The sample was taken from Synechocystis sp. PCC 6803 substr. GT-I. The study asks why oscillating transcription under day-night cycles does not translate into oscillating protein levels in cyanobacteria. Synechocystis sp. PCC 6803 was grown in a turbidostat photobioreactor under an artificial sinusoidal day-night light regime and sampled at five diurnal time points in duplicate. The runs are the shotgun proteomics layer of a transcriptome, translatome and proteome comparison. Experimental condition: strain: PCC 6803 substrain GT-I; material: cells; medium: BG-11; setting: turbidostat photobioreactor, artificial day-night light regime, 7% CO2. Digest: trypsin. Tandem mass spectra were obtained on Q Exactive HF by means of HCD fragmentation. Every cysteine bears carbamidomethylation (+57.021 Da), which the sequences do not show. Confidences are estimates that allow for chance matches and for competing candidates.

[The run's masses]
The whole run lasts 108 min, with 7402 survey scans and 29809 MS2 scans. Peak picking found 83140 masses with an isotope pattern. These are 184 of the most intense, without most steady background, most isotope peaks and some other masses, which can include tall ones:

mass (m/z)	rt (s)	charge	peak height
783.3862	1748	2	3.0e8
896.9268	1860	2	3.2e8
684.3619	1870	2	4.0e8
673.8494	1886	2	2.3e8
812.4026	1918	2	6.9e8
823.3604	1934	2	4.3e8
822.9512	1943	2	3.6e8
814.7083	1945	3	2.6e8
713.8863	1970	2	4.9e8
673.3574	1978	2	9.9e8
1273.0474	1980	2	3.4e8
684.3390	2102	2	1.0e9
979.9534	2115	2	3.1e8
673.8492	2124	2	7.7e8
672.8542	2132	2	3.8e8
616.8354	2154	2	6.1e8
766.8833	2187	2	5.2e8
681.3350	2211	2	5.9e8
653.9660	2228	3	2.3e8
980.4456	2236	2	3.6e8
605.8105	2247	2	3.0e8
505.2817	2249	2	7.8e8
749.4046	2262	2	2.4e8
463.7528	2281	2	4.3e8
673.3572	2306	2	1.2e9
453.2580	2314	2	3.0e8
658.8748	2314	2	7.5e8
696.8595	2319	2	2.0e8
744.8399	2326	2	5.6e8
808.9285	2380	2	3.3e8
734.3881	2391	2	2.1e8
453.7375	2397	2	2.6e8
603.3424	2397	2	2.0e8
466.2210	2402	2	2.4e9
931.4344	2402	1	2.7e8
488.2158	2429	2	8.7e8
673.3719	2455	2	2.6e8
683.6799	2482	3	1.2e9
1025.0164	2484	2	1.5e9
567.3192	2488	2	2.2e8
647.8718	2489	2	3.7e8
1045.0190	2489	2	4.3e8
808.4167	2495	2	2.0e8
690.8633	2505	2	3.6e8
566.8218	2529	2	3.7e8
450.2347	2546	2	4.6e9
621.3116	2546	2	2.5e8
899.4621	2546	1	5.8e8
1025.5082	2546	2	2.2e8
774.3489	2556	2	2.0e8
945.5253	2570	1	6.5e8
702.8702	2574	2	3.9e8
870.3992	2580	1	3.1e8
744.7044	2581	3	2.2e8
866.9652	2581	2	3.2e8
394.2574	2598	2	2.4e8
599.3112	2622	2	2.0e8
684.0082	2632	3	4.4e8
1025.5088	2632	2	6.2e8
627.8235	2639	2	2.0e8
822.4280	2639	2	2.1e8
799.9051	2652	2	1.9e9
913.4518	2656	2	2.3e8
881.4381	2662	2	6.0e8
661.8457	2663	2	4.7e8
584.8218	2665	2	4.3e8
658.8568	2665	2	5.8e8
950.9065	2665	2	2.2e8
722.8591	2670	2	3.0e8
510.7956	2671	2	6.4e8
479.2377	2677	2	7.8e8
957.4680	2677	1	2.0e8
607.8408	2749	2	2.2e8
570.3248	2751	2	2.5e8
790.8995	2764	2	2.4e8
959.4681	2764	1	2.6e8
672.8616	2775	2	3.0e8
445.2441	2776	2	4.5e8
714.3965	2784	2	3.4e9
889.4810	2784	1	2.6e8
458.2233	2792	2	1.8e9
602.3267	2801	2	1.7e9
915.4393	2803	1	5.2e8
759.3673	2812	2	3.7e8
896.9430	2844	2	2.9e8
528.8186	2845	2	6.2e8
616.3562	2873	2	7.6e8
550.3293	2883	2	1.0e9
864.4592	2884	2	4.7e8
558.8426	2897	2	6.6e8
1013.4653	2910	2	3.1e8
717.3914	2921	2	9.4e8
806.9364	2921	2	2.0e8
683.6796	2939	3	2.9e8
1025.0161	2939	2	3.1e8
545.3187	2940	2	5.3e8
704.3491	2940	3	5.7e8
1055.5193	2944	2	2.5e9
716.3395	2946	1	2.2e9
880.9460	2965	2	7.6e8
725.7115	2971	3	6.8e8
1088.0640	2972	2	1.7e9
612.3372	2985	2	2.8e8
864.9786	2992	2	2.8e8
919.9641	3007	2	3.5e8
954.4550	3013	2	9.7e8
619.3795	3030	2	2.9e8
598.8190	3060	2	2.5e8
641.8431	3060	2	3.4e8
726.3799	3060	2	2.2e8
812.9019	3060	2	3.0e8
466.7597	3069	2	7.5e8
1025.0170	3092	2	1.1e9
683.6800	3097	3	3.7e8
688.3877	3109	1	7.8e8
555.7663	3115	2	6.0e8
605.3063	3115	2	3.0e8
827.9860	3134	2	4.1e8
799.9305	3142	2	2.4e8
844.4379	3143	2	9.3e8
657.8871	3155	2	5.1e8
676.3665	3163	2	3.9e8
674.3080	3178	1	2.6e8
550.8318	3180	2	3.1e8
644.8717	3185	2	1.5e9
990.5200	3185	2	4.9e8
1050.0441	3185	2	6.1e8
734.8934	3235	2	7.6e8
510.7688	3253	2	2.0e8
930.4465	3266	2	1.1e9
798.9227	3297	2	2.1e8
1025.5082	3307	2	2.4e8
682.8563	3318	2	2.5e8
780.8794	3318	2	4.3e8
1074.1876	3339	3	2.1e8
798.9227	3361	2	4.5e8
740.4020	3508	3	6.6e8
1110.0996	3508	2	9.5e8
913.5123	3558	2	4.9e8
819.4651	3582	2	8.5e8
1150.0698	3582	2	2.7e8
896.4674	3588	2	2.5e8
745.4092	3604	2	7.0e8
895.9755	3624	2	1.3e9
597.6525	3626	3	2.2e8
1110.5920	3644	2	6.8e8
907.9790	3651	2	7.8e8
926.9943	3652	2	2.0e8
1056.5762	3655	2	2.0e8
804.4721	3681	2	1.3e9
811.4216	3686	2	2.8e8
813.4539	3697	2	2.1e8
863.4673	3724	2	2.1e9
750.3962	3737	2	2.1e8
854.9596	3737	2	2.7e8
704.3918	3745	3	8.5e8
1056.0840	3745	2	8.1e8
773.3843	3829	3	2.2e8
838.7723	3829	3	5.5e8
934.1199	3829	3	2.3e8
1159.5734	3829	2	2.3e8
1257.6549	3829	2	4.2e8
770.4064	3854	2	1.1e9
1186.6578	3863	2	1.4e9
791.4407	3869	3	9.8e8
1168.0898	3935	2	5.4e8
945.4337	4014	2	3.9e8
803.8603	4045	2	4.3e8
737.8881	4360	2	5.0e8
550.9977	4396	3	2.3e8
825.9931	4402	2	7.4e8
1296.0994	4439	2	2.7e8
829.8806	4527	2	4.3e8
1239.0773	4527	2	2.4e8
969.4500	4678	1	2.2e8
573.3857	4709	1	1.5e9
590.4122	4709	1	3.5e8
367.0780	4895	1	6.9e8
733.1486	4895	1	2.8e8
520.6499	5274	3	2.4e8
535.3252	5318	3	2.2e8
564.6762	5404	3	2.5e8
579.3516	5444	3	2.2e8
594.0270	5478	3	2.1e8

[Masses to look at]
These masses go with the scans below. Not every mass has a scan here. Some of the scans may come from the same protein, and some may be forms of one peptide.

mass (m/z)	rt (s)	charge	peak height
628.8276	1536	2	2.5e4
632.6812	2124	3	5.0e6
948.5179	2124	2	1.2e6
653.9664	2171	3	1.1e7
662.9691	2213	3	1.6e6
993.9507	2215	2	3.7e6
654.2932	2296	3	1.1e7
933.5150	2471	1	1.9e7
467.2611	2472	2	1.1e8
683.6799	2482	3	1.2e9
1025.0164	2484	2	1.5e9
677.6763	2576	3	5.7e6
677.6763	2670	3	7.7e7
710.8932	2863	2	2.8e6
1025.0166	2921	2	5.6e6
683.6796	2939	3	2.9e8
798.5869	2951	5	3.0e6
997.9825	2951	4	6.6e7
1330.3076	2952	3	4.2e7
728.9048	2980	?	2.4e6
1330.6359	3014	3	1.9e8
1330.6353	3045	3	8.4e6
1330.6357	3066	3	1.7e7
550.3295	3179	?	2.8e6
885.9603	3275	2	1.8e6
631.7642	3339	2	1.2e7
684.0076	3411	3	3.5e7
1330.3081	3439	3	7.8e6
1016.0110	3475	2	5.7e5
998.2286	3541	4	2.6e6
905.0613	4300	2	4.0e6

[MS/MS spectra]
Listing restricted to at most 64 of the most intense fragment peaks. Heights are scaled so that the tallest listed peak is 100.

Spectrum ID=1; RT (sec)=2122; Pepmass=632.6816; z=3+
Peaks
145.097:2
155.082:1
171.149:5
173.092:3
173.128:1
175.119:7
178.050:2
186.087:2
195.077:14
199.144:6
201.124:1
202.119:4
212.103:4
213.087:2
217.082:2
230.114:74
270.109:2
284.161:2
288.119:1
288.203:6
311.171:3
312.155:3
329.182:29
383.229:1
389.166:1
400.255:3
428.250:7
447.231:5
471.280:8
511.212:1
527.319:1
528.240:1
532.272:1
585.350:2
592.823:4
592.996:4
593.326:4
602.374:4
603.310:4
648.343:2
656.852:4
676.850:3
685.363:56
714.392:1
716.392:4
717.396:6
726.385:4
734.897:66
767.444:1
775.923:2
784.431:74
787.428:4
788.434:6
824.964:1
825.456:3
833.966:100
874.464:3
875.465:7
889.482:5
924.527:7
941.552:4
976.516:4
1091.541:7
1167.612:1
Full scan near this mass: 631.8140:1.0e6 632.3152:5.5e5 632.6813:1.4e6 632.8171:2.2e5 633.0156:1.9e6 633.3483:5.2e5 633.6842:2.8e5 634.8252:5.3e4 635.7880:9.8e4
Candidate: TQVVVGQNEPIESALRR [99%]
From: Small ribosomal subunit protein bS21 (rpsU, P48949)
Fragment annotation: {"y15^2": 833.966, "y14^2": 784.431, "b2": 230.114, "y13^2": 734.897, "y12^2": 685.363, "b3": 329.182, "y8^2": 471.280, "y1": 175.119, "b4": 428.250, "y8-NH3": 924.527, "internal VV": 199.144, "y16-NH3^2": 889.482, "internal VV-CO": 171.149, "y10^2 isotope": 593.326, "b2-H2O": 212.103, "y5": 602.374, "y13-NH3^2": 726.385, "y8": 941.552, "y11^2": 656.852, "y10^2": 592.823, "a2": 202.119, "b3-NH3": 312.155, "y15-NH3^2": 825.456, "b3-H2O": 311.171, "y12-NH3^2": 676.850, "a4": 400.255, "internal ES": 217.082, "y14-NH3^2": 775.923, "b2-NH3": 213.087, "internal GQ": 186.087, "internal ESA-H2O": 270.109, "y5-NH3": 585.350, "y11-NH3^2": 648.343, "y6-NH3": 714.392, "y15-H2O^2": 824.964, "y10-NH3": 1167.612, "b5": 527.319, "internal ESA": 288.119}

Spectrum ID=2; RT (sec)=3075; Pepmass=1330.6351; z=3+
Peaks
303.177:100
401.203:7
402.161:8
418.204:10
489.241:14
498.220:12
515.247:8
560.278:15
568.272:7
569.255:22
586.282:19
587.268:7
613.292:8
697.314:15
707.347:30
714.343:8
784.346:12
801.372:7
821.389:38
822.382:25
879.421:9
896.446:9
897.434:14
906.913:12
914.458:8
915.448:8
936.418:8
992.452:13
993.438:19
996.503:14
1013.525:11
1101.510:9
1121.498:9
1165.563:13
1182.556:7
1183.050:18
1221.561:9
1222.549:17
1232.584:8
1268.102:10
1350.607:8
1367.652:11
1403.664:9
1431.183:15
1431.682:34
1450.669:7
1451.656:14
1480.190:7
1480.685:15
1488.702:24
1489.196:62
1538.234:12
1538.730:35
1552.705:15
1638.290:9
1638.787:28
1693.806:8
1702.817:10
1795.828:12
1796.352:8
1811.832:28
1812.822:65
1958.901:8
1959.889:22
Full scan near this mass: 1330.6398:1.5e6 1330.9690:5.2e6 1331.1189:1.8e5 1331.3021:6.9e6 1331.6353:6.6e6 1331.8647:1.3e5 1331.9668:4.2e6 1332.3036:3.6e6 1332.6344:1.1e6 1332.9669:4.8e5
Candidate: ALTDNAQSLVN[+0.9840]GAAQAVYNKFPYTTQTQGN[+0.9840]NFAADQR [70%] / ALTDNAQSLVN[+0.9840]GAAQAVYNKFPYTTQTQGNN[+0.9840]FAADQR [30%]
From: C-phycocyanin alpha subunit (cpcA, Q54715)
Fragment annotation, taking the likeliest candidate: {"y2": 303.177, "y16": 1812.822, "y27^2": 1489.196, "y7": 821.389, "y28^2": 1538.730, "y26^2": 1431.682, "y6": 707.347, "y30^2": 1638.787, "y17": 1959.889, "b6-NH3": 569.255, "b6": 586.282, "y9": 993.438, "y20^2": 1183.050, "y11": 1222.549, "y27-NH3^2": 1480.685, "y5": 560.278, "b7-NH3": 697.314, "y14": 1552.705, "y13": 1451.656, "b9-NH3": 897.434, "y4": 489.241, "b10-NH3": 996.503, "y16^2": 906.913, "b5-NH3": 498.220, "b8-NH3": 784.346, "y24^2": 1367.652, "b10": 1013.525, "y3": 418.204, "y22^2": 1268.102, "y31^2": 1702.817, "y10": 1121.498, "y19^2": 1101.510, "b9-H2O": 896.446, "internal TDNA": 402.161, "b9": 914.458, "b5": 515.247, "y21^2": 1232.584, "y8": 936.418, "y12": 1350.607, "y31-H2O^2": 1693.806, "b7": 714.343, "y27-H2O^2": 1480.190, "b6-H2O": 568.272, "b8": 801.372, "b4": 401.203}

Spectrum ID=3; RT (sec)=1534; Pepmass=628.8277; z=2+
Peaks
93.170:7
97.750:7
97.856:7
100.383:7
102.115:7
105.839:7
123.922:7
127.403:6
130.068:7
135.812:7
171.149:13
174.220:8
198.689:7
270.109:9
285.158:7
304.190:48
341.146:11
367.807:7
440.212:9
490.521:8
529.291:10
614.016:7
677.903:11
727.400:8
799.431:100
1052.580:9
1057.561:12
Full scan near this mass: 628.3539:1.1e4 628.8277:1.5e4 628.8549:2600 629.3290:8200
Candidate: AGETVPQANIEK [60%]
From: Elongation factor P (efp, Q55119), if the peptide is right
Fragment annotation: {"y7": 799.431, "b4-H2O": 341.146, "b5-H2O": 440.212}

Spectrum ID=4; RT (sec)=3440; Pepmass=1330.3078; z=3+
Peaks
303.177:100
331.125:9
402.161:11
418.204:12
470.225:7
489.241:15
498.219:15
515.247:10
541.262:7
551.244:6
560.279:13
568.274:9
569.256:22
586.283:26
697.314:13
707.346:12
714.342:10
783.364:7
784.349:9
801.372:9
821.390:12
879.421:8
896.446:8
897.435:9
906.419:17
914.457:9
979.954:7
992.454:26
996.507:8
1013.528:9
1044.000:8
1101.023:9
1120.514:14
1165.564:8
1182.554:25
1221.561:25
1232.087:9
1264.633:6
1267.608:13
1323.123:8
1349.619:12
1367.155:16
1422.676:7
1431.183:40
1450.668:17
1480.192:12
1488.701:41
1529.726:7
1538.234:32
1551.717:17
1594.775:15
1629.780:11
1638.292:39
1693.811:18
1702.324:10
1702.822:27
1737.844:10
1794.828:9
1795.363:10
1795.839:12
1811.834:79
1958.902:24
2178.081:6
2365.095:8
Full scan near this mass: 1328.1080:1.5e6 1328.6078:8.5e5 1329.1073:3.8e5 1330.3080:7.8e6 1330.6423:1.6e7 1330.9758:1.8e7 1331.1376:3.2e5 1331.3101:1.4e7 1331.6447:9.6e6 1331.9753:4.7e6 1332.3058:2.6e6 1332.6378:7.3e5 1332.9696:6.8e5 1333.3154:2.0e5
Candidate: ALTDNAQSLVN[+0.9840]GAAQAVYNKFPYTTQTQGNNFAADQR [99%]
From: C-phycocyanin alpha subunit (cpcA, Q54715)
Fragment annotation: {"y2": 303.177, "y16": 1811.834, "y27^2": 1488.701, "y26^2": 1431.183, "y30^2": 1638.292, "y28^2": 1538.234, "y31^2 isotope": 1702.822, "y9": 992.454, "b6": 586.283, "y11": 1221.561, "y20^2": 1182.554, "y17": 1958.902, "b6-NH3": 569.256, "y31-NH3^2": 1693.811, "y13": 1450.668, "y16^2": 906.419, "y14": 1551.717, "y24^2": 1367.155, "b5-NH3": 498.219, "y4": 489.241, "y29^2": 1594.775, "y10": 1120.514, "y5": 560.279, "b7-NH3": 697.314, "y22^2": 1267.608, "y27-NH3^2": 1480.192, "y3": 418.204, "y7": 821.390, "y6": 707.346, "y12": 1349.619, "internal TDNA": 402.161, "y30-NH3^2": 1629.780, "y31^2": 1702.324, "b5": 515.247, "b7": 714.342, "y32^2": 1737.844, "b10": 1013.528, "b6-H2O": 568.274, "y19^2": 1101.023, "y21^2": 1232.087, "b9-NH3": 897.435, "b8": 801.372, "b8-NH3": 784.349, "b9": 914.457, "internal TDN": 331.125, "y18^2": 1044.000, "b10-NH3": 996.507, "y23-NH3^2": 1323.123, "b9-H2O": 896.446, "y17^2": 979.954, "b8-H2O": 783.364, "y28-NH3^2": 1529.726, "y26-NH3^2": 1422.676, "b21": 2178.081}

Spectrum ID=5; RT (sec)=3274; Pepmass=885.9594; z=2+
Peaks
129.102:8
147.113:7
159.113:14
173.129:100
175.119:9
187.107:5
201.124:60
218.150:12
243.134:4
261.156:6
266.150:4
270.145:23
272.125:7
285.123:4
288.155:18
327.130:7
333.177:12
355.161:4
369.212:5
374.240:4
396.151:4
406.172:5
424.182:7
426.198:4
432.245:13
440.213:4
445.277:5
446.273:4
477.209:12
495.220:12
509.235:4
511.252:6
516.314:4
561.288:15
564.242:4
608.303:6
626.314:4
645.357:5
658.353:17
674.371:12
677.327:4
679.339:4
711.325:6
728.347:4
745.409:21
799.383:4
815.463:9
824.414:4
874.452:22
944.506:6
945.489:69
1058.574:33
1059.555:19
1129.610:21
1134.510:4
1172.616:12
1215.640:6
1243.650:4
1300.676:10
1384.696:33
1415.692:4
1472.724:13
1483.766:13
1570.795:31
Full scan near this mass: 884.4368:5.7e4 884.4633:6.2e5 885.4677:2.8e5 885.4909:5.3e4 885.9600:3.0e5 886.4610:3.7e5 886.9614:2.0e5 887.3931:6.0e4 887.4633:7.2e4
Candidate: SISVN[-17.0265]GTAIAEALEVDAK [70%]
From: Large ribosomal subunit protein bL21 (rplU, P74266), if the peptide is right
Fragment annotation: {"a2": 173.129, "y9": 945.489, "b2": 201.124, "y10": 1058.574, "y14": 1384.696, "y16": 1570.795, "b3-H2O": 270.145, "y8": 874.452, "y7": 745.409, "y11": 1129.610, "b3": 288.155, "y5": 561.288, "internal SV-CO": 159.113, "y4": 432.245, "y15": 1483.766, "y3": 333.177, "y2": 218.150, "y6": 674.371, "y1-H2O": 129.102, "y1": 147.113, "internal N[-17.0265]GTA": 327.130, "internal AEA": 272.125, "internal SV": 187.107, "b4-H2O": 369.212, "internal LE": 243.134, "internal VN[-17.0265]GT": 355.161}

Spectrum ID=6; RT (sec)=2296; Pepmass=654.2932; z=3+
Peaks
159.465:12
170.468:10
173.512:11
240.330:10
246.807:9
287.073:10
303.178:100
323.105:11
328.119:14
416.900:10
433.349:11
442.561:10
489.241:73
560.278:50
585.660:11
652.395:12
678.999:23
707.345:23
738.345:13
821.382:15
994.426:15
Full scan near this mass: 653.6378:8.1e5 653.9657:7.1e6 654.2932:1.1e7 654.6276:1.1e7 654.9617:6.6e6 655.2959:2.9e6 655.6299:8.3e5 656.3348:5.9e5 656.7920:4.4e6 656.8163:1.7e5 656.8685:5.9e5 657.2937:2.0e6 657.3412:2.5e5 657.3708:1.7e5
Against scan 4, the neutral mass is about 2028.04 Da lighter. The peaks in common include that scan's y2, y4, y5 and y6.
Candidate: FPYTTQTQGN[+0.9840]N[+0.9840]FAADQR [85%]
From: C-phycocyanin alpha subunit (cpcA, Q54715)
Fragment annotation: {"y2": 303.178, "y4": 489.241, "y5": 560.278, "y6": 707.345, "b7-H2O": 821.382, "y9": 994.426, "b6": 738.345}

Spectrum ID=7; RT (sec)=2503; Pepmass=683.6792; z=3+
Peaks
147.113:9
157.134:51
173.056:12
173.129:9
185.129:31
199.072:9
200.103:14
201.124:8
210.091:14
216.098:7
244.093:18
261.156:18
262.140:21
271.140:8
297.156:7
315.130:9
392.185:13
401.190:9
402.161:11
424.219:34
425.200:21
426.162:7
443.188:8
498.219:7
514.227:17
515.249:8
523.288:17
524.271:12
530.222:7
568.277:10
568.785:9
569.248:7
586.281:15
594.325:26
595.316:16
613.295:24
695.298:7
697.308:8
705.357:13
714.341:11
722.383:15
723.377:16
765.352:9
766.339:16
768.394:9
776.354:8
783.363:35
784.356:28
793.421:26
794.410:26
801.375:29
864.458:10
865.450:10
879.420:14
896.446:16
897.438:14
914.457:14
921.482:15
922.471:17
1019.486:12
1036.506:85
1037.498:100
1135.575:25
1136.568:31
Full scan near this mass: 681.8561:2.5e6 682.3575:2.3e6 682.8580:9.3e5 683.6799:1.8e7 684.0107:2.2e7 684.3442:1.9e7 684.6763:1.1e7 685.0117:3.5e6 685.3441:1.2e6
Against scan 4, the neutral mass is about 1939.89 Da lighter. The peaks in common include that scan's b5, b6, b7, b8 and b9.
Candidate: ALTDNAQSLVN[+0.9840]GAAQAVYNK [99%]
From: C-phycocyanin alpha subunit (cpcA, Q54715)
Fragment annotation: {"y10": 1036.506, "a2": 157.134, "b8-H2O": 783.363, "y3": 424.219, "b2": 185.129, "b8": 801.375, "y5": 594.325, "y7": 793.421, "y11": 1135.575, "internal N[+0.9840]GA": 244.093, "y2": 261.156, "y4": 523.288, "y14-H2O^2": 723.377, "b9-H2O": 896.446, "y9": 921.482, "y6": 722.383, "b6": 586.281, "b9-NH3": 897.438, "internal AQ": 200.103, "b9": 914.457, "y6-NH3": 705.357, "y10-NH3": 1019.486, "internal N[+0.9840]G": 173.056, "internal TDNA": 402.161, "b7": 714.341, "b6-H2O": 568.277, "y8": 864.458, "internal N[+0.9840]GAA": 315.130, "y1": 147.113, "internal SL-CO": 173.129, "b5": 515.249, "internal AAQ": 271.140, "internal SL": 201.124, "b5-NH3": 498.219, "internal QS": 216.098}

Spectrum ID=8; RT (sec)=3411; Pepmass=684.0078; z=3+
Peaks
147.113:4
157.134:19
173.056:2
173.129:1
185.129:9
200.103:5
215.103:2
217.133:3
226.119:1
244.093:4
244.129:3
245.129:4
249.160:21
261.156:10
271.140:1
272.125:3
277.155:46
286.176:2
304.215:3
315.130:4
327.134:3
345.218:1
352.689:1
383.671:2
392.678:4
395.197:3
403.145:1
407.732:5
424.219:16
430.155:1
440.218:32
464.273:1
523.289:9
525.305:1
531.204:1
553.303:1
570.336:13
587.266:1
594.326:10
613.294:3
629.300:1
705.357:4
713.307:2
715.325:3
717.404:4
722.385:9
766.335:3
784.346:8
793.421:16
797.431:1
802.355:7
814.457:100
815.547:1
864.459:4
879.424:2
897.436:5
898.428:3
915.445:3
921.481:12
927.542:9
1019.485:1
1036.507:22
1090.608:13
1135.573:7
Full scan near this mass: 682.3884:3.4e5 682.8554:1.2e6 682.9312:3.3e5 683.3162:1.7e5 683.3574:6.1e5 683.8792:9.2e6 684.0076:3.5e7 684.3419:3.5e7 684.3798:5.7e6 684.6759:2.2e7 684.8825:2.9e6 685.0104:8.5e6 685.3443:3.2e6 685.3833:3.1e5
Relative to scan 7, this peptide measures about 0.99 Da heavier. Shared peaks include that scan's y4, y5, y6, y7, y8, y9, y10 and y11. Shifted by that mass: scan 7's b6 to 587.266, b7 to 715.325, b8 to 802.355, b9 to 915.445.
Candidate: ALTDN[+0.9840]AQSLVN[+0.9840]GAAQAVYNK [95%]
From: C-phycocyanin alpha subunit (cpcA, Q54715)
Fragment annotation: {"y10": 1036.507, "a2": 157.134, "y3": 424.219, "y7": 793.421, "y9": 921.481, "y2": 261.156, "y5": 594.326, "y4": 523.289, "b2": 185.129, "y6": 722.385, "b8-H2O": 784.346, "b8": 802.355, "y11": 1135.573, "internal GAA": 200.103, "b9-H2O": 897.436, "y6-NH3": 705.357, "internal N[+0.9840]AQ": 315.130, "y1": 147.113, "y8": 864.459, "internal N[+0.9840]GA": 244.093, "b9": 915.445, "internal VN[+0.9840]G": 272.125, "b7": 715.325, "y2-NH3": 244.129, "b3": 286.176, "b6": 587.266, "internal TDN[+0.9840]A": 403.145, "internal AAQ": 271.140, "y10-NH3": 1019.485, "internal DN[+0.9840]AQ": 430.155}

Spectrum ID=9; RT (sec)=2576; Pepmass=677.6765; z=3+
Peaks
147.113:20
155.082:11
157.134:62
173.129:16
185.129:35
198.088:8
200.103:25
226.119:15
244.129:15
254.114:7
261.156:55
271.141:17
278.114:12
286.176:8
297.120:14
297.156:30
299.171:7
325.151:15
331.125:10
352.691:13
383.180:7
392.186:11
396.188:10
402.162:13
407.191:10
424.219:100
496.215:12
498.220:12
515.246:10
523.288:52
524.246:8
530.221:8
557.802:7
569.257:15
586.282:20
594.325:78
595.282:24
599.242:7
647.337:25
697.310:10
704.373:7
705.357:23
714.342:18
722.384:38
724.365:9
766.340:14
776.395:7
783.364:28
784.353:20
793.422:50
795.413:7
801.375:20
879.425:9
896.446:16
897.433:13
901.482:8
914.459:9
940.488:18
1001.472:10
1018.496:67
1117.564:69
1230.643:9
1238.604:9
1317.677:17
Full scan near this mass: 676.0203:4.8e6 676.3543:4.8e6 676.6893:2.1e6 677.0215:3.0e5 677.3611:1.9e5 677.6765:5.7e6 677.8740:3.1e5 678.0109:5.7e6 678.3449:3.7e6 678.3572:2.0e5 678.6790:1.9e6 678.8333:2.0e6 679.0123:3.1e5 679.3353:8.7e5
Compared with scan 7, the neutral mass is about 18.01 Da lighter. Shared peaks include scan 7's b9, y1, y2, y3, y4, y5, y6 and y7. Shifted by that mass: that scan's y10 to 1018.496, y11 to 1117.564.
Candidate: ALTDNAQSLVN[-17.0265]GAAQAVYNK [70%]
From: C-phycocyanin alpha subunit (cpcA, Q54715), if the peptide is right
Fragment annotation: {"y3": 424.219, "y5": 594.325, "y11": 1117.564, "y10": 1018.496, "a2": 157.134, "y2": 261.156, "y4": 523.288, "y7": 793.422, "y6": 722.384, "b2": 185.129, "b8-H2O": 783.364, "internal AQ": 200.103, "y6-NH3": 705.357, "b6": 586.282, "y1": 147.113, "b8-NH3": 784.353, "b8": 801.375, "b7": 714.342, "y13": 1317.677, "internal AAQ": 271.141, "b9-H2O": 896.446, "b6-NH3": 569.257, "y2-NH3": 244.129, "internal VN[-17.0265]GA": 325.151, "internal N[-17.0265]GAA": 297.120, "internal TDNA": 402.162, "b9-NH3": 897.433, "internal YN": 278.114, "b5-NH3": 498.220, "y3-NH3": 407.191, "y10-NH3": 1001.472, "b5": 515.246, "b7-NH3": 697.310, "internal TDN": 331.125, "b13": 1238.604, "y12": 1230.643, "b9": 914.459, "b3": 286.176, "internal VN[-17.0265]G": 254.114, "internal QAV": 299.171, "y7-NH3": 776.395}

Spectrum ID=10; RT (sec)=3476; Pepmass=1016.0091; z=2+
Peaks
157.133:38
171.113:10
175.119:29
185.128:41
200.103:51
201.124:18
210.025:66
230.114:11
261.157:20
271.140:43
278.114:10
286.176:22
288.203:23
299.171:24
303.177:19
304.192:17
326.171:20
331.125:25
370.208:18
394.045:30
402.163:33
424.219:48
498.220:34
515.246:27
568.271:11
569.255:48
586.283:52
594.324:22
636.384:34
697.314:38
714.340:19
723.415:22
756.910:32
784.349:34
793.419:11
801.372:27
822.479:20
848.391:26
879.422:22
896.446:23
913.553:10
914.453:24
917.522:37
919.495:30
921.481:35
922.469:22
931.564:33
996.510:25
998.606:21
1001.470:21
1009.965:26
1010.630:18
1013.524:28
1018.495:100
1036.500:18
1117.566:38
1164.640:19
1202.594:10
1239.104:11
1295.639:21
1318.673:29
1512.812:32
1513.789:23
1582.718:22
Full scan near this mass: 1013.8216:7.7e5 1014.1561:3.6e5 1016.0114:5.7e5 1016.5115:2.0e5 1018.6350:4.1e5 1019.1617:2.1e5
Against scan 7, the neutral mass is about 18.01 Da lighter. Recurring here: that scan's b7, b8, b9, y2, y3, y5, y7 and y9. Moved by the same mass: that scan's y10 to 1018.495, y11 to 1117.566.
Candidate: ALTDNAQSLVN[-17.0265]GAAQAVYNK [75%]
From: C-phycocyanin alpha subunit (cpcA, Q54715), if the peptide is right
Fragment annotation: {"y10": 1018.495, "b6": 586.283, "internal AQ": 200.103, "b6-NH3": 569.255, "y3": 424.219, "internal AAQ": 271.140, "b2": 185.128, "a2": 157.133, "y11": 1117.566, "b7-NH3": 697.314, "y9": 921.481, "b5-NH3": 498.220, "b8-NH3": 784.349, "internal TDNA": 402.163, "b10": 1013.524, "b8": 801.372, "b5": 515.246, "internal TDN": 331.125, "b9": 914.453, "internal QAV": 299.171, "b9-H2O": 896.446, "b3": 286.176, "y5": 594.324, "y10-NH3": 1001.470, "y2": 261.157, "b7": 714.340, "internal AQAV": 370.208, "internal SL": 201.124, "b6-H2O": 568.271, "y7": 793.419, "internal AV": 171.113, "internal YN": 278.114}

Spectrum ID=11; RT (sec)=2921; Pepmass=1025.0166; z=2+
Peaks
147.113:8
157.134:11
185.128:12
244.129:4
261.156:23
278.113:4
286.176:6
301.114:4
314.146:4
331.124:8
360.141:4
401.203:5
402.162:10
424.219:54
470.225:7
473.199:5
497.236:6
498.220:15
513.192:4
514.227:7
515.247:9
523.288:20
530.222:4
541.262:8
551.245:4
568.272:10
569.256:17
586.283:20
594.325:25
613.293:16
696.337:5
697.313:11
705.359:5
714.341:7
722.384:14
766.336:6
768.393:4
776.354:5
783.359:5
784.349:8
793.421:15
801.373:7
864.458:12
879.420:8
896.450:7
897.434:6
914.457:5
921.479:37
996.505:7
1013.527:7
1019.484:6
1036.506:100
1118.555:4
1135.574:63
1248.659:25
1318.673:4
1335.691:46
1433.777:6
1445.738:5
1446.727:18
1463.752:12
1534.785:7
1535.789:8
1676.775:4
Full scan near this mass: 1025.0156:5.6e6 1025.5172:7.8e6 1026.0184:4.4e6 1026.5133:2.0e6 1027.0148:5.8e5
Same neutral mass as scan 7, at another charge, but 7 min later. The peaks in common include that scan's y4, y5, y6, y7, y8, y9, y10 and y11.
Candidate: ALTDNAQSLVN[+0.9840]GAAQAVYNK [99%]
From: C-phycocyanin alpha subunit (cpcA, Q54715)
Fragment annotation: {"y10": 1036.506, "y11": 1135.574, "y3": 424.219, "y13": 1335.691, "y9": 921.479, "y12": 1248.659, "y5": 594.325, "y2": 261.156, "b6": 586.283, "y4": 523.288, "y14-NH3": 1446.727, "b6-NH3": 569.256, "y7": 793.421, "b5-NH3": 498.220, "y6": 722.384, "y14": 1463.752, "y8": 864.458, "b2": 185.128, "a2": 157.134, "b7-NH3": 697.313, "internal TDNA": 402.162, "b6-H2O": 568.272, "b5": 515.247, "y15 isotope": 1535.789, "internal TDN": 331.124, "b8-NH3": 784.349, "y1": 147.113, "b8": 801.373, "b9-H2O": 896.450, "y15": 1534.785, "b7": 714.341, "b10": 1013.527, "b10-NH3": 996.505, "y10-NH3": 1019.484, "b9-NH3": 897.434, "b5-H2O": 497.236, "b3": 286.176, "b8-H2O": 783.359, "b9": 914.457, "b4": 401.203, "y6-NH3": 705.359, "y14-H2O": 1445.738, "b7-H2O": 696.337, "internal DNA": 301.114, "y11-NH3": 1118.555, "internal NAQ": 314.146, "y13-NH3": 1318.673, "y2-NH3": 244.129, "internal YN": 278.113}

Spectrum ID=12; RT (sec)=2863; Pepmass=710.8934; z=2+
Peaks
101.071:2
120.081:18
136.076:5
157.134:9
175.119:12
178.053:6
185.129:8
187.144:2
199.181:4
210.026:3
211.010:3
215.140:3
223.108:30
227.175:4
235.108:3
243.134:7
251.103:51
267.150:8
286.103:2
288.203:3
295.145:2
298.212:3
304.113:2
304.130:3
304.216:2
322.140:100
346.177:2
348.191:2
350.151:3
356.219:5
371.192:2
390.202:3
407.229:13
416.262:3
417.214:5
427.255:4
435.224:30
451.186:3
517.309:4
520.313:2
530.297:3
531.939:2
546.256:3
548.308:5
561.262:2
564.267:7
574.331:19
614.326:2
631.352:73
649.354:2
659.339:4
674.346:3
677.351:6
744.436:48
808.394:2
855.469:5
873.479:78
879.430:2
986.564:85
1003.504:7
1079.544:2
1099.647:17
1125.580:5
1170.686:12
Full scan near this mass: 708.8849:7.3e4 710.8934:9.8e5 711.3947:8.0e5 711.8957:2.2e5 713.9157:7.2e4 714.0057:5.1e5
Candidate: SYAIIEIGGTQIR [99%]
From: Large ribosomal subunit protein bL21 (rplU, P74266)
Fragment annotation: {"b3": 322.140, "y9": 986.564, "y8": 873.479, "y6": 631.352, "b2": 251.103, "y7": 744.436, "a2": 223.108, "b4": 435.224, "y5": 574.331, "y10": 1099.647, "a4": 407.229, "y11": 1170.686, "y1": 175.119, "internal AI-CO": 157.134, "internal AI": 185.129, "internal IE": 243.134, "b6": 677.351, "Imm-Y": 136.076, "b4-H2O": 417.214, "y8-H2O": 855.469, "b5": 548.308, "internal IIE": 356.219, "y4": 517.309, "internal AIIE": 427.255, "internal II-CO": 199.181, "internal II": 227.175, "b6-H2O": 659.339, "b5-H2O": 530.297, "y3": 416.262, "b3-H2O": 304.130, "internal YA": 235.108, "internal IE-CO": 215.140, "y2": 288.203, "internal AII": 298.212, "internal YAI": 348.191, "a6": 649.354, "a5": 520.313, "Imm-Q": 101.071, "y6-NH3": 614.326}

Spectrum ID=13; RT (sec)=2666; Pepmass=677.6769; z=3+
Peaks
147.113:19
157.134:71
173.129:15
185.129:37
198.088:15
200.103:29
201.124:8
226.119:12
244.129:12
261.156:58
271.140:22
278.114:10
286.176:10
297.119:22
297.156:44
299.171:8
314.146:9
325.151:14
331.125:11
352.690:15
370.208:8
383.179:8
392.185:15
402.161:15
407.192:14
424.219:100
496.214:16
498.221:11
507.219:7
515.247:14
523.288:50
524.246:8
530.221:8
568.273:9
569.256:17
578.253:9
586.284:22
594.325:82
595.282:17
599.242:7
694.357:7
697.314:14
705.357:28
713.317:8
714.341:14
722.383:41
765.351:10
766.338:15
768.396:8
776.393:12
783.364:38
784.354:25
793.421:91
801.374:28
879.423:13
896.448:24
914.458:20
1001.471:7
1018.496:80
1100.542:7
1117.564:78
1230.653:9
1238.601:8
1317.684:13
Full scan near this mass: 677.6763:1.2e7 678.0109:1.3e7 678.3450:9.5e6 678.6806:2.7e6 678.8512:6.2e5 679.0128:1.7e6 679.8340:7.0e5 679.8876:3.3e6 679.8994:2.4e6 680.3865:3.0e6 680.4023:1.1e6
Candidate: no reliable match

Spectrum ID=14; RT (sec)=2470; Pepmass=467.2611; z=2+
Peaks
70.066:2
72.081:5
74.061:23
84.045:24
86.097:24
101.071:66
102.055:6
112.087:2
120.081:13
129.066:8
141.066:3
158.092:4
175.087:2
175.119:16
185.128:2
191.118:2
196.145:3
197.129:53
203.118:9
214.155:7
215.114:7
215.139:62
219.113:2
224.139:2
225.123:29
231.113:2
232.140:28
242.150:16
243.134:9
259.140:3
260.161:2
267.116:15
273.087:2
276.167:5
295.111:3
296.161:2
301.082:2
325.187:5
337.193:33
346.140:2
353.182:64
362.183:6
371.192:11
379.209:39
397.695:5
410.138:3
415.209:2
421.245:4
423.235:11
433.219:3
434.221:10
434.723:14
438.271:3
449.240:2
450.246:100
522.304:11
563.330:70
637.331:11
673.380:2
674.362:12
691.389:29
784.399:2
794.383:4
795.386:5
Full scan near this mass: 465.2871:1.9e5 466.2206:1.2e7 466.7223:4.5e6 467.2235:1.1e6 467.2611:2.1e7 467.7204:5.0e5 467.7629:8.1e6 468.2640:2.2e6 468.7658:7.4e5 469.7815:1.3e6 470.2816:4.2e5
Candidate: ELQIAFGR [99%]
From: C-phycocyanin alpha subunit (cpcA, Q54715)
Fragment annotation: {"y4": 450.246, "y5": 563.330, "Imm-Q": 101.071, "b3-H2O": 353.182, "a2": 215.139, "y3": 379.209, "y6": 691.389, "b2-H2O": 225.123, "y2": 232.140, "Imm-L/I": 86.097, "Imm-E-H2O": 84.045, "y1": 175.119, "internal LQ": 242.150, "Imm-F": 120.081, "y6-NH3": 674.362, "b3": 371.192, "b2": 243.134, "internal LQ-CO": 214.155, "y2-NH3": 215.114, "y3-NH3": 362.183, "a1": 102.055, "y1-NH3": 158.092, "y4-NH3": 433.219, "Imm-R-NH3": 112.087, "internal AF-CO": 191.118, "internal IA": 185.128, "internal AF": 219.113}

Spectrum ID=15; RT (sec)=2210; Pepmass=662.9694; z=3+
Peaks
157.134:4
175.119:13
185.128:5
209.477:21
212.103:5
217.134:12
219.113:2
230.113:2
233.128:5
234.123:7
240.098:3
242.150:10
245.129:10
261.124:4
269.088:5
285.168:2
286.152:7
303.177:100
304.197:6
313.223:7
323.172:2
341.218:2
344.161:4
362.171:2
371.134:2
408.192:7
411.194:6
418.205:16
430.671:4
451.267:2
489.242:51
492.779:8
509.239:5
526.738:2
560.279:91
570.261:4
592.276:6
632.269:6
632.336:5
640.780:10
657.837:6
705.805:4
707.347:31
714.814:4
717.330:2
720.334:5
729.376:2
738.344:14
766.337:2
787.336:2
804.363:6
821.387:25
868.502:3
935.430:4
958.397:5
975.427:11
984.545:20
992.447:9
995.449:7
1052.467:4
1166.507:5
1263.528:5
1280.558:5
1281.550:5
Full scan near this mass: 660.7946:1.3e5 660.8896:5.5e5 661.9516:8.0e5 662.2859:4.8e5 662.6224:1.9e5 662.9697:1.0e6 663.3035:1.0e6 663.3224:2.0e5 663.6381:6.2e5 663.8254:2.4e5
Relative to scan 6, the neutral mass is about 26.03 Da heavier. Shared peaks include scan 6's b6, y2, y4, y5 and y6.
Candidate: FPYTTQT[+27.9949]QGNNFAADQR [85%]
From: C-phycocyanin alpha subunit (cpcA, Q54715)
Fragment annotation: {"y2": 303.177, "y5": 560.279, "y4": 489.242, "y6": 707.347, "y7": 821.387, "y3": 418.205, "b6": 738.344, "y1": 175.119, "a2": 217.134, "y9-NH3": 975.427, "b2": 245.129, "y9": 992.447, "y2-NH3": 286.152, "b8": 995.449, "b3": 408.192, "y7^2": 411.194, "b5-H2O": 592.276, "y7-NH3": 804.363, "b4": 509.239, "internal PY-CO": 233.128, "b6-H2O": 720.334, "b10": 1166.507, "b11": 1280.558, "internal TQ-H2O": 212.103, "b11-NH3": 1263.528, "internal PYT-H2O": 344.161, "b9": 1052.467, "y8": 935.430, "internal PY": 261.124, "internal TQ": 230.113, "internal PYT": 362.171, "internal FA": 219.113, "y2-H2O": 285.168}

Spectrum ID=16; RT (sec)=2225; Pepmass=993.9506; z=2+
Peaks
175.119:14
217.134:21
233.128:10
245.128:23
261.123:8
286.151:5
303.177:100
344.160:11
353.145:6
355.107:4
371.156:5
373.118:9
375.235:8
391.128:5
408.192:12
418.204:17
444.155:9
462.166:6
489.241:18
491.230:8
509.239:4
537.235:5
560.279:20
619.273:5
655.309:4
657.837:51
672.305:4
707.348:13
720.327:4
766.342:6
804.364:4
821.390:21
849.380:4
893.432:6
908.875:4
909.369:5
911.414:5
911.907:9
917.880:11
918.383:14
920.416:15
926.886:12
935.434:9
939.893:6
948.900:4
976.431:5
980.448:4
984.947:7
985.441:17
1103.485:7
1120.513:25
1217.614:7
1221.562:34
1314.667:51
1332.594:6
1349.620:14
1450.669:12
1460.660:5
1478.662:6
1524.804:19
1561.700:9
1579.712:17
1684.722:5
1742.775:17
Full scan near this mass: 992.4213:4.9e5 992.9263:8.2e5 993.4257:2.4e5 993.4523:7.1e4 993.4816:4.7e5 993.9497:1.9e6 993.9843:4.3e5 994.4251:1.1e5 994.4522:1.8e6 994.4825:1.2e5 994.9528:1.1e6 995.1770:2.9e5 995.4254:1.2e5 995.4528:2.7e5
Same neutral mass as scan 15, at another charge and at about the same time. A modification may sit on another residue here, which would move the fragments between the two sites. Recurring here: scan 15's y1, y2, y3, y4, y5, y6, y7 and y8.
Candidate: FPYTT[+27.9949]QTQGNNFAADQR [85%]
From: C-phycocyanin alpha subunit (cpcA, Q54715)
Fragment annotation: {"y2": 303.177, "y11": 1221.562, "y10": 1120.513, "b2": 245.128, "a2": 217.134, "y7": 821.390, "y5": 560.279, "y4": 489.241, "precursor-NH3^2": 985.441, "y3": 418.204, "y14": 1579.712, "y15": 1742.775, "y16^2": 920.416, "y1": 175.119, "y12": 1349.620, "y6": 707.348, "b3": 408.192, "internal PY-CO": 233.128, "y14-H2O": 1561.700, "y16-NH3^2": 911.907, "y8": 935.434, "internal PY": 261.123, "b4-H2O": 491.230, "precursor-H2O^2": 984.947, "y10-NH3": 1103.485, "y13": 1478.662, "y12-NH3": 1332.594, "b6": 766.342, "y2-NH3": 286.151, "b15": 1684.722, "y16-H2O^2": 911.414, "y13-H2O": 1460.660, "internal PYTT[+27.9949]Q": 619.273, "b4": 509.239, "y7-NH3": 804.364, "b7-H2O": 849.380}

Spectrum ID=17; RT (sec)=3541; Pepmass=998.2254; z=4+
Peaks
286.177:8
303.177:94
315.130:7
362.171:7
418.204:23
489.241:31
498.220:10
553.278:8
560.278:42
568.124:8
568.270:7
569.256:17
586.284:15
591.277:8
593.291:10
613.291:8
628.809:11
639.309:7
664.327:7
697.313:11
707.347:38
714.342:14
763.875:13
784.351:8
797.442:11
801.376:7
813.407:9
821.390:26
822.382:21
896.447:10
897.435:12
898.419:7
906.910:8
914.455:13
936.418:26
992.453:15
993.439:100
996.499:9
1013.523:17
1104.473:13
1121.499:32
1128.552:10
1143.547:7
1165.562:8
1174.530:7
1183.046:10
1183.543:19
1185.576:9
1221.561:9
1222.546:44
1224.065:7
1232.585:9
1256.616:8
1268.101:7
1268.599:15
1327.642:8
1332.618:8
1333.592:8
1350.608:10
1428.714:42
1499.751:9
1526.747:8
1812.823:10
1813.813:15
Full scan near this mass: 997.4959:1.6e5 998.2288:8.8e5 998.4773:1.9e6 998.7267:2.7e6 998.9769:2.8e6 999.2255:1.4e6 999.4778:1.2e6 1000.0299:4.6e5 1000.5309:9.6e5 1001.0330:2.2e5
Against scan 4, the neutral mass is about 0.97 Da heavier. Shared peaks include that scan's b9, b10, y2, y3, y4, y5, y6 and y7. Shifted by that mass: that scan's y9 to 993.439, y10 to 1121.499, y11 to 1222.546, y12 to 1350.608, y16 to 1812.823.
Candidate: ALTDNAQSLVN[+0.9840]GAAQAVYNKFPYTTQTQGN[+0.9840]NFAADQR [60%] / ALTDNAQSLVN[+0.9840]GAAQAVYNKFPYTTQTQGNN[+0.9840]FAADQR [40%]
From: C-phycocyanin alpha subunit (cpcA, Q54715)
Fragment annotation, taking the likeliest candidate: {"y9": 993.439, "y2": 303.177, "y11": 1222.546, "y5": 560.278, "y6": 707.347, "y10": 1121.499, "y4": 489.241, "y7": 821.390, "y8": 936.418, "y3": 418.204, "y20^2 isotope": 1183.543, "b10": 1013.523, "b6-NH3": 569.256, "y16 isotope": 1813.813, "b6": 586.284, "y22^2 isotope": 1268.599, "b7": 714.342, "y10-NH3": 1104.473, "b9": 914.455, "b9-NH3": 897.435, "b7-NH3": 697.313, "y16": 1812.823, "y20^2": 1183.046, "y12": 1350.608, "b11": 1128.552, "b9-H2O": 896.447, "b5-NH3": 498.220, "b12": 1185.576, "y21^2": 1232.585, "b10-NH3": 996.499, "b13": 1256.616, "y16^2": 906.910, "b3": 286.177, "b8-NH3": 784.351, "b14": 1327.642, "internal PYTTQ": 591.277, "b16": 1526.747, "internal YNKF": 553.278, "b8": 801.376, "b6-H2O": 568.270, "internal ADQ": 315.130, "internal PYT": 362.171, "y20-NH3^2": 1174.530, "y22^2": 1268.101, "y21-NH3^2": 1224.065}

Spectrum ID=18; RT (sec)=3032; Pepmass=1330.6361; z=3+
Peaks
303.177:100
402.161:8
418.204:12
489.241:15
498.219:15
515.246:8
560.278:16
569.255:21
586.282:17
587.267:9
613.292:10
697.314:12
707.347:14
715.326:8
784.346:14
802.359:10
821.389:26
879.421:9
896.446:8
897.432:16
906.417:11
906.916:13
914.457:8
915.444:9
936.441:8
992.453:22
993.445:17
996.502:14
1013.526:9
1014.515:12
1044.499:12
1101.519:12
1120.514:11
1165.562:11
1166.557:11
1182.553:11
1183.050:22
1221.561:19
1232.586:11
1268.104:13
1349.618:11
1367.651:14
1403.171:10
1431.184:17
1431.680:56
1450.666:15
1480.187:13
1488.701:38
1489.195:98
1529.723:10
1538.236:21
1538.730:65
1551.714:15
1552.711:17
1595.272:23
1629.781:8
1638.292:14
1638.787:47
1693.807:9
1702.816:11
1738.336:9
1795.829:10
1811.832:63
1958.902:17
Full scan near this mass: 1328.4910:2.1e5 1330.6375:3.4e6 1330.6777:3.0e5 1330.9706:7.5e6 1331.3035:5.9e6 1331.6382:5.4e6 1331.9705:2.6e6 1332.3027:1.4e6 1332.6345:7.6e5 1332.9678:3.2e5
Against scan 4, the neutral mass is about 0.98 Da heavier. Shared peaks include scan 4's y13, y14, y16, y16^2, y17, y27^2, y28^2 and y30^2. Shifted by that mass, divided by the ion's charge: scan 4's b7 to 715.326, b8 to 802.359, b9 to 915.444, b10 to 1014.515, y19^2 to 1101.519.
Candidate: ALTDNAQ[+0.9840]SLVNGAAQAVYN[+0.9840]KFPYTTQTQGNNFAADQR [70%] / ALTDNAQSLVN[+0.9840]GAAQAVYN[+0.9840]KFPYTTQTQGNNFAADQR [20%]
From: C-phycocyanin alpha subunit (cpcA, Q54715)
Fragment annotation, taking the likeliest candidate: {"y2": 303.177, "y27^2 isotope": 1489.195, "y28^2 isotope": 1538.730, "y16": 1811.832, "y26^2": 1431.680, "y30^2 isotope": 1638.787, "y27^2": 1488.701, "y7": 821.389, "y9": 992.453, "y20^2": 1183.050, "y28^2": 1538.236, "b6-NH3": 569.255, "y11": 1221.561, "b6": 586.282, "y17": 1958.902, "y14 isotope": 1552.711, "b9-H2O": 897.432, "y5": 560.278, "y4": 489.241, "b5-NH3": 498.219, "y13": 1450.666, "y14": 1551.714, "b10-H2O": 996.502, "y24^2": 1367.651, "b8-H2O": 784.346, "y6": 707.347, "y30^2": 1638.292, "y16^2 isotope": 906.916, "y22^2": 1268.104, "y27-NH3^2": 1480.187, "b7-H2O": 697.314, "y3": 418.204, "b10": 1014.515, "y19^2": 1101.519, "y31^2": 1702.816, "y10": 1120.514, "y12": 1349.618, "y21^2": 1232.586, "y16^2": 906.417, "b8": 802.359, "y25^2": 1403.171, "y28-NH3^2": 1529.723, "y32^2": 1738.336, "b9": 915.444, "y31-H2O^2": 1693.807, "b7": 715.326, "y30-NH3^2": 1629.781, "internal TDNA": 402.161, "b5": 515.246}

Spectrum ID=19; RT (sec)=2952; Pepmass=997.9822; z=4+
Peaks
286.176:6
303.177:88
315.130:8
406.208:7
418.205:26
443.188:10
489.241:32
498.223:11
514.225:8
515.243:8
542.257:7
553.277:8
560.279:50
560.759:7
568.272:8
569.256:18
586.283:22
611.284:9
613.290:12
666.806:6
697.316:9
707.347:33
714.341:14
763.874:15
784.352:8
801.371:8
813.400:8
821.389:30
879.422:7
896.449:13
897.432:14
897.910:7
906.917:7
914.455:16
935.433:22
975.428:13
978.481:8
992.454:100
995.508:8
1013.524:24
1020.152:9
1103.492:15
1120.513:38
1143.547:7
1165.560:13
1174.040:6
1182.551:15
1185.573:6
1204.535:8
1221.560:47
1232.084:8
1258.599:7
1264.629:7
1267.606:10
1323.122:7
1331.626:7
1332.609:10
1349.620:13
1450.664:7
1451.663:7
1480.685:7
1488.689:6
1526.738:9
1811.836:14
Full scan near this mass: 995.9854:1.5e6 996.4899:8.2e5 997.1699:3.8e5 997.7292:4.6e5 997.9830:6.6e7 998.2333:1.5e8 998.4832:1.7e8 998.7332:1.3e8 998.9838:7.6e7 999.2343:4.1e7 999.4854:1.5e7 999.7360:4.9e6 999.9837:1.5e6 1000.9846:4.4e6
The same neutral mass as scan 4, at another charge, but 8 min earlier. Recurring here: scan 4's y11, y12, y13, y16, y20^2, y21^2, y22^2 and y27^2.
Candidate: ALTDNAQSLVN[+0.9840]GAAQAVYNKFPYTTQTQGNNFAADQR [95%]
From: C-phycocyanin alpha subunit (cpcA, Q54715)
Fragment annotation: {"y9": 992.454, "y2": 303.177, "y5": 560.279, "y11": 1221.560, "y10": 1120.513, "y6": 707.347, "y4": 489.241, "y7": 821.389, "y3": 418.205, "b10": 1013.524, "b6": 586.283, "y8": 935.433, "b6-NH3": 569.256, "b9": 914.455, "y10-NH3": 1103.492, "y20^2": 1182.551, "b9-NH3": 897.432, "y16": 1811.836, "b7": 714.341, "y9-NH3": 975.428, "b9-H2O": 896.449, "y12": 1349.620, "b5-NH3": 498.223, "y22^2": 1267.606, "b7-NH3": 697.316, "y11^2": 611.284, "b16": 1526.738, "internal ADQ": 315.130, "b10-H2O": 995.508, "y21^2": 1232.084, "b8": 801.371, "b8-NH3": 784.352, "internal YNKF": 553.277, "b6-H2O": 568.272, "y11-NH3": 1204.535, "b5": 515.243, "y13 isotope": 1451.663, "y22-H2O^2": 1258.599, "internal YNK": 406.208, "y13": 1450.664, "y23^2": 1331.626, "y10^2": 560.759, "y16-NH3^2": 897.910, "y23-NH3^2": 1323.122, "y27^2": 1488.689, "b3": 286.176, "y20-NH3^2": 1174.040, "y12-NH3^2": 666.806, "b12": 1185.573}

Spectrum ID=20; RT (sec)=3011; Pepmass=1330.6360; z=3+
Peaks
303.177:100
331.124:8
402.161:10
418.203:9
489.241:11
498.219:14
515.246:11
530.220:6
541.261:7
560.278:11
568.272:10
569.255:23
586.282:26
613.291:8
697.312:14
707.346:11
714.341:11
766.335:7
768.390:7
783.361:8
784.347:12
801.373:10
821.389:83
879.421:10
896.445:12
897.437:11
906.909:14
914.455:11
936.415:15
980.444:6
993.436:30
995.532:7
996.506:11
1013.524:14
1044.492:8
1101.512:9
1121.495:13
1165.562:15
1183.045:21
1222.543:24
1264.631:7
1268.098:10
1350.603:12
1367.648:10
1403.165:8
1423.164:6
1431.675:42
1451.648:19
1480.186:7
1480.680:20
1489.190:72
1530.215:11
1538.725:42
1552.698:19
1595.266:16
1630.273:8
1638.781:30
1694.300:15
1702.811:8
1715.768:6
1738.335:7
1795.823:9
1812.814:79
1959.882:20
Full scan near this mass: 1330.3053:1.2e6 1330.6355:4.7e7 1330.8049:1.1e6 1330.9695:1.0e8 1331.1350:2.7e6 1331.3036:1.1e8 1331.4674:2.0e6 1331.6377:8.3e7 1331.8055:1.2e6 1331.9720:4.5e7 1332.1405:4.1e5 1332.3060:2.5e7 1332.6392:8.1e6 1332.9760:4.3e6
Compared with scan 4, the neutral mass is about 0.98 Da heavier. Shared peaks include scan 4's b9, b10, y2, y3, y4, y5, y6 and y7. Shifted by that mass: that scan's y9 to 993.436, y10 to 1121.495, y11 to 1222.543, y12 to 1350.603, y13 to 1451.648.
Candidate: ALTDNAQSLVN[+0.9840]GAAQAVYNKFPYTTQTQGN[+0.9840]NFAADQR [95%]
From: C-phycocyanin alpha subunit (cpcA, Q54715)
Fragment annotation: {"y2": 303.177, "y7": 821.389, "y16": 1812.814, "y27^2": 1489.190, "y28^2": 1538.725, "y26^2": 1431.675, "y9": 993.436, "y30^2": 1638.781, "b6": 586.282, "y11": 1222.543, "b6-NH3": 569.255, "y20^2": 1183.045, "y17": 1959.882, "y27-NH3^2": 1480.680, "y13": 1451.648, "y14": 1552.698, "y29^2": 1595.266, "y31-NH3^2": 1694.300, "y8": 936.415, "b5-NH3": 498.219, "y16^2": 906.909, "b10": 1013.524, "b7-NH3": 697.312, "y10": 1121.495, "b8-NH3": 784.347, "b9-H2O": 896.445, "y12": 1350.603, "b10-NH3": 996.506, "b7": 714.341, "y5": 560.278, "b9-NH3": 897.437, "y28-NH3^2": 1530.215, "b5": 515.246, "y4": 489.241, "y6": 707.346, "b9": 914.455, "internal TDNA": 402.161, "b8": 801.373, "y24^2": 1367.648, "b6-H2O": 568.272, "y22^2": 1268.098, "y19^2": 1101.512, "y3": 418.203, "b8-H2O": 783.361, "y30-NH3^2": 1630.273, "internal TDN": 331.124, "y18^2": 1044.492, "y25^2": 1403.165, "y31^2": 1702.811, "y27-H2O^2": 1480.186, "y32^2": 1738.335, "y17^2": 980.444, "y26-NH3^2": 1423.164, "y15": 1715.768}

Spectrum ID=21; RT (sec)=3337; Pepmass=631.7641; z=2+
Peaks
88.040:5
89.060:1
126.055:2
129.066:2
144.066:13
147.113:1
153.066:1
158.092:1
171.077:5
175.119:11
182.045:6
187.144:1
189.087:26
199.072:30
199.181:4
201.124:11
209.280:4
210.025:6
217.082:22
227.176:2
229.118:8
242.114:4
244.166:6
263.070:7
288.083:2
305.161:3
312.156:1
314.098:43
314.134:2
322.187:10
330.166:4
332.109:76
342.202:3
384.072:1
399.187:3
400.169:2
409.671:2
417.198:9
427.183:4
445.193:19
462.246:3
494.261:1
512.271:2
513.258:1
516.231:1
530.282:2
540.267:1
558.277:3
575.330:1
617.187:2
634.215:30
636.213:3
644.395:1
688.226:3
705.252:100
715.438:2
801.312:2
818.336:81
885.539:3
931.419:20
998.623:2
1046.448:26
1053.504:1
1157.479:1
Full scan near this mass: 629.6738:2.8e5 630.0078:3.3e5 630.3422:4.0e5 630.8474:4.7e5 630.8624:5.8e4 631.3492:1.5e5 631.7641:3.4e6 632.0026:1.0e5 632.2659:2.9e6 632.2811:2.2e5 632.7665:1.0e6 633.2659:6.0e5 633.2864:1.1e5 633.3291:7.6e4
Candidate: no reliable match

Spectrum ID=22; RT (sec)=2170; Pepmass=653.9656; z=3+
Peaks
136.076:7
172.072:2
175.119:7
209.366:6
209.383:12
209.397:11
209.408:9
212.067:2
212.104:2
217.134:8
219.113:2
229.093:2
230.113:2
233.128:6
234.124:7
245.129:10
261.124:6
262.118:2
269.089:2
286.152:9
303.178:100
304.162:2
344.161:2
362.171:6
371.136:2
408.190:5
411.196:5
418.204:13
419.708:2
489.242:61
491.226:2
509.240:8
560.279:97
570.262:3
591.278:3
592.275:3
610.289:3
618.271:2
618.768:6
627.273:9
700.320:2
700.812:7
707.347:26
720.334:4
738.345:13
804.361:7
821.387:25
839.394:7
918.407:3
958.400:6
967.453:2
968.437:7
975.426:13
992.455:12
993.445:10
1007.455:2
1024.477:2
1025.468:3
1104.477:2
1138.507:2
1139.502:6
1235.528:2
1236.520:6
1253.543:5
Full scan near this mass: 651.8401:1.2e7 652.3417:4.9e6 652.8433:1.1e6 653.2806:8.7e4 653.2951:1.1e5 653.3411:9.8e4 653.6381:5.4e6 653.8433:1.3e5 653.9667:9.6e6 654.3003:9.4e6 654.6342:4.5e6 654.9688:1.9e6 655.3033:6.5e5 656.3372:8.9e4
Compared with scan 6, this peptide measures about 0.98 Da lighter. The peaks in common include that scan's b6, y2, y4, y5 and y6. Shifted by that mass: scan 6's y9 to 993.445.
Candidate: FPYTTQTQGN[+0.9840]NFAADQR [60%] / FPYTTQTQ[+0.9840]GNNFAADQR [35%]
From: C-phycocyanin alpha subunit (cpcA, Q54715)
Fragment annotation, taking the likeliest candidate: {"y2": 303.178, "y5": 560.279, "y4": 489.242, "y6": 707.347, "y7": 821.387, "y3": 418.204, "b6": 738.345, "y9-H2O": 975.426, "b2": 245.129, "y9": 993.445, "y2-NH3": 286.152, "b4": 509.240, "a2": 217.134, "b7": 839.394, "Imm-Y": 136.076, "y7-NH3": 804.361, "y1": 175.119, "internal NF-CO": 234.124, "internal PY-CO": 233.128, "internal PYT": 362.171, "internal PY": 261.124, "b11-NH3": 1236.520, "b10": 1139.502, "y7^2": 411.196, "b11": 1253.543, "b3": 408.190, "b6-H2O": 720.334, "b5-H2O": 592.275, "y8-H2O": 918.407, "b5": 610.289, "internal PYTTQ": 591.278, "y10-NH3": 1104.477, "internal PYT-H2O": 344.161, "b9-NH3": 1007.455, "b11-H2O": 1235.528, "internal TQ-H2O": 212.104, "internal TQ": 230.113, "b8": 967.453, "b4-H2O": 491.226, "internal FA": 219.113, "internal NF": 262.118, "b9": 1024.477}

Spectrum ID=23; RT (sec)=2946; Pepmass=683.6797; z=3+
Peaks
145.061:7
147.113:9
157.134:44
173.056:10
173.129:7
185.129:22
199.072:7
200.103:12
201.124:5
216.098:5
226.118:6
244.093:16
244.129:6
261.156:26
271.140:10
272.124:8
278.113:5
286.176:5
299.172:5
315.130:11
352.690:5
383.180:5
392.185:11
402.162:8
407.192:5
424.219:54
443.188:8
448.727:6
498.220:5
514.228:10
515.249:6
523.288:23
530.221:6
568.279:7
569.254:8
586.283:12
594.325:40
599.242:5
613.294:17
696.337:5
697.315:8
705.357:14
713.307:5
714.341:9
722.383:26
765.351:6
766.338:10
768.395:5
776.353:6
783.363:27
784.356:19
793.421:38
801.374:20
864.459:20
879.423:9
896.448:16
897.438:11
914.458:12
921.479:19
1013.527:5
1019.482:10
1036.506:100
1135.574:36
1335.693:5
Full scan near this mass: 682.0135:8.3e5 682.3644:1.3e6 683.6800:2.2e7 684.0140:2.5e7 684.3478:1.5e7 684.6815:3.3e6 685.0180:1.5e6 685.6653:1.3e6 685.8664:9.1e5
The same neutral mass as scan 11, in a different charge state and at about the same time. The peaks in common include that scan's y5, y6, y7, y8, y9, y10, y11 and y13.
Candidate: ALTDNAQSLVN[+0.9840]GAAQAVYNK [99%]
From: C-phycocyanin alpha subunit (cpcA, Q54715)
Fragment annotation: {"y10": 1036.506, "y3": 424.219, "a2": 157.134, "y5": 594.325, "y7": 793.421, "y11": 1135.574, "b8-H2O": 783.363, "y6": 722.383, "y2": 261.156, "y4": 523.288, "b2": 185.129, "y8": 864.459, "b8": 801.374, "y9": 921.479, "internal N[+0.9840]GA": 244.093, "b9-H2O": 896.448, "y6-NH3": 705.357, "b9": 914.458, "internal AQ": 200.103, "b6": 586.283, "b9-NH3": 897.438, "internal N[+0.9840]GAA": 315.130, "y10-NH3": 1019.482, "internal N[+0.9840]G": 173.056, "internal AAQ": 271.140, "y1": 147.113, "b7": 714.341, "internal VN[+0.9840]G": 272.124, "b6-NH3": 569.254, "internal TDNA": 402.162, "b7-NH3": 697.315, "b6-H2O": 568.279, "internal N[+0.9840]G-CO": 145.061, "internal SL-CO": 173.129, "b5": 515.249, "y2-NH3": 244.129, "internal SL": 201.124, "internal YN": 278.113, "internal QS": 216.098, "b5-NH3": 498.220, "b7-H2O": 696.337, "internal QAV": 299.172, "y3-NH3": 407.192, "b3": 286.176, "b10": 1013.527, "y13": 1335.693}

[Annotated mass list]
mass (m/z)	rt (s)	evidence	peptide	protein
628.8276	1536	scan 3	AGETVPQANIEK (uncertain)	efp, if the peptide is right
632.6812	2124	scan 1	TQVVVGQNEPIESALRR	rpsU
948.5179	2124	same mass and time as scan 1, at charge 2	TQVVVGQNEPIESALRR	rpsU
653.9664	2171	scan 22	FPYTTQTQGN[+0.9840]NFAADQR (site uncertain)	cpcA
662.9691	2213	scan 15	FPYTTQT[+27.9949]QGNNFAADQR	cpcA
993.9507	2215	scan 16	FPYTT[+27.9949]QTQGNNFAADQR	cpcA
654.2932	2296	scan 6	FPYTTQTQGN[+0.9840]N[+0.9840]FAADQR	cpcA
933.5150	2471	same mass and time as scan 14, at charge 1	ELQIAFGR	cpcA
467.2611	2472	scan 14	ELQIAFGR	cpcA
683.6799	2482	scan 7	ALTDNAQSLVN[+0.9840]GAAQAVYNK	cpcA
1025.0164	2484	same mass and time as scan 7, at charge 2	ALTDNAQSLVN[+0.9840]GAAQAVYNK	cpcA
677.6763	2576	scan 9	ALTDNAQSLVN[-17.0265]GAAQAVYNK (uncertain)	cpcA, if the peptide is right
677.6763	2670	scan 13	unknown	-
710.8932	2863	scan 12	SYAIIEIGGTQIR	rplU
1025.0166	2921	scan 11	ALTDNAQSLVN[+0.9840]GAAQAVYNK	cpcA
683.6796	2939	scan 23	ALTDNAQSLVN[+0.9840]GAAQAVYNK	cpcA
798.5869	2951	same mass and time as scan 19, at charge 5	ALTDNAQSLVN[+0.9840]GAAQAVYNKFPYTTQTQGNNFAADQR	cpcA
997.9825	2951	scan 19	ALTDNAQSLVN[+0.9840]GAAQAVYNKFPYTTQTQGNNFAADQR	cpcA
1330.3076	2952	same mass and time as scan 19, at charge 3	ALTDNAQSLVN[+0.9840]GAAQAVYNKFPYTTQTQGNNFAADQR	cpcA
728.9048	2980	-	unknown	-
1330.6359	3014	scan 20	ALTDNAQSLVN[+0.9840]GAAQAVYNKFPYTTQTQGN[+0.9840]NFAADQR	cpcA
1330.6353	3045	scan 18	ALTDNAQ[+0.9840]SLVNGAAQAVYN[+0.9840]KFPYTTQTQGNNFAADQR (site uncertain)	cpcA
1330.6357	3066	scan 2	ALTDNAQSLVN[+0.9840]GAAQAVYNKFPYTTQTQGN[+0.9840]NFAADQR (site uncertain)	cpcA
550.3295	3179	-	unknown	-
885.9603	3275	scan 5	SISVN[-17.0265]GTAIAEALEVDAK (uncertain)	rplU, if the peptide is right
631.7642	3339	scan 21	unknown	-
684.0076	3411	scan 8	ALTDN[+0.9840]AQSLVN[+0.9840]GAAQAVYNK	cpcA
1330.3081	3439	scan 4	ALTDNAQSLVN[+0.9840]GAAQAVYNKFPYTTQTQGNNFAADQR	cpcA
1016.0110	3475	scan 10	ALTDNAQSLVN[-17.0265]GAAQAVYNK (uncertain)	cpcA, if the peptide is right
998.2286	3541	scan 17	ALTDNAQSLVN[+0.9840]GAAQAVYNKFPYTTQTQGN[+0.9840]NFAADQR (site uncertain)	cpcA
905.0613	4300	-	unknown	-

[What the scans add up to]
- Scans 2, 4, 6, 7, 8, 11, 14, 15, 16, 17, 18, 19, 20, 22 and 23: 4 peptides of C-phycocyanin alpha subunit (cpcA, Q54715). These scans cover residues 23-30 and 43-79 of its 162 residues. Scans 9 and 10 may belong here too.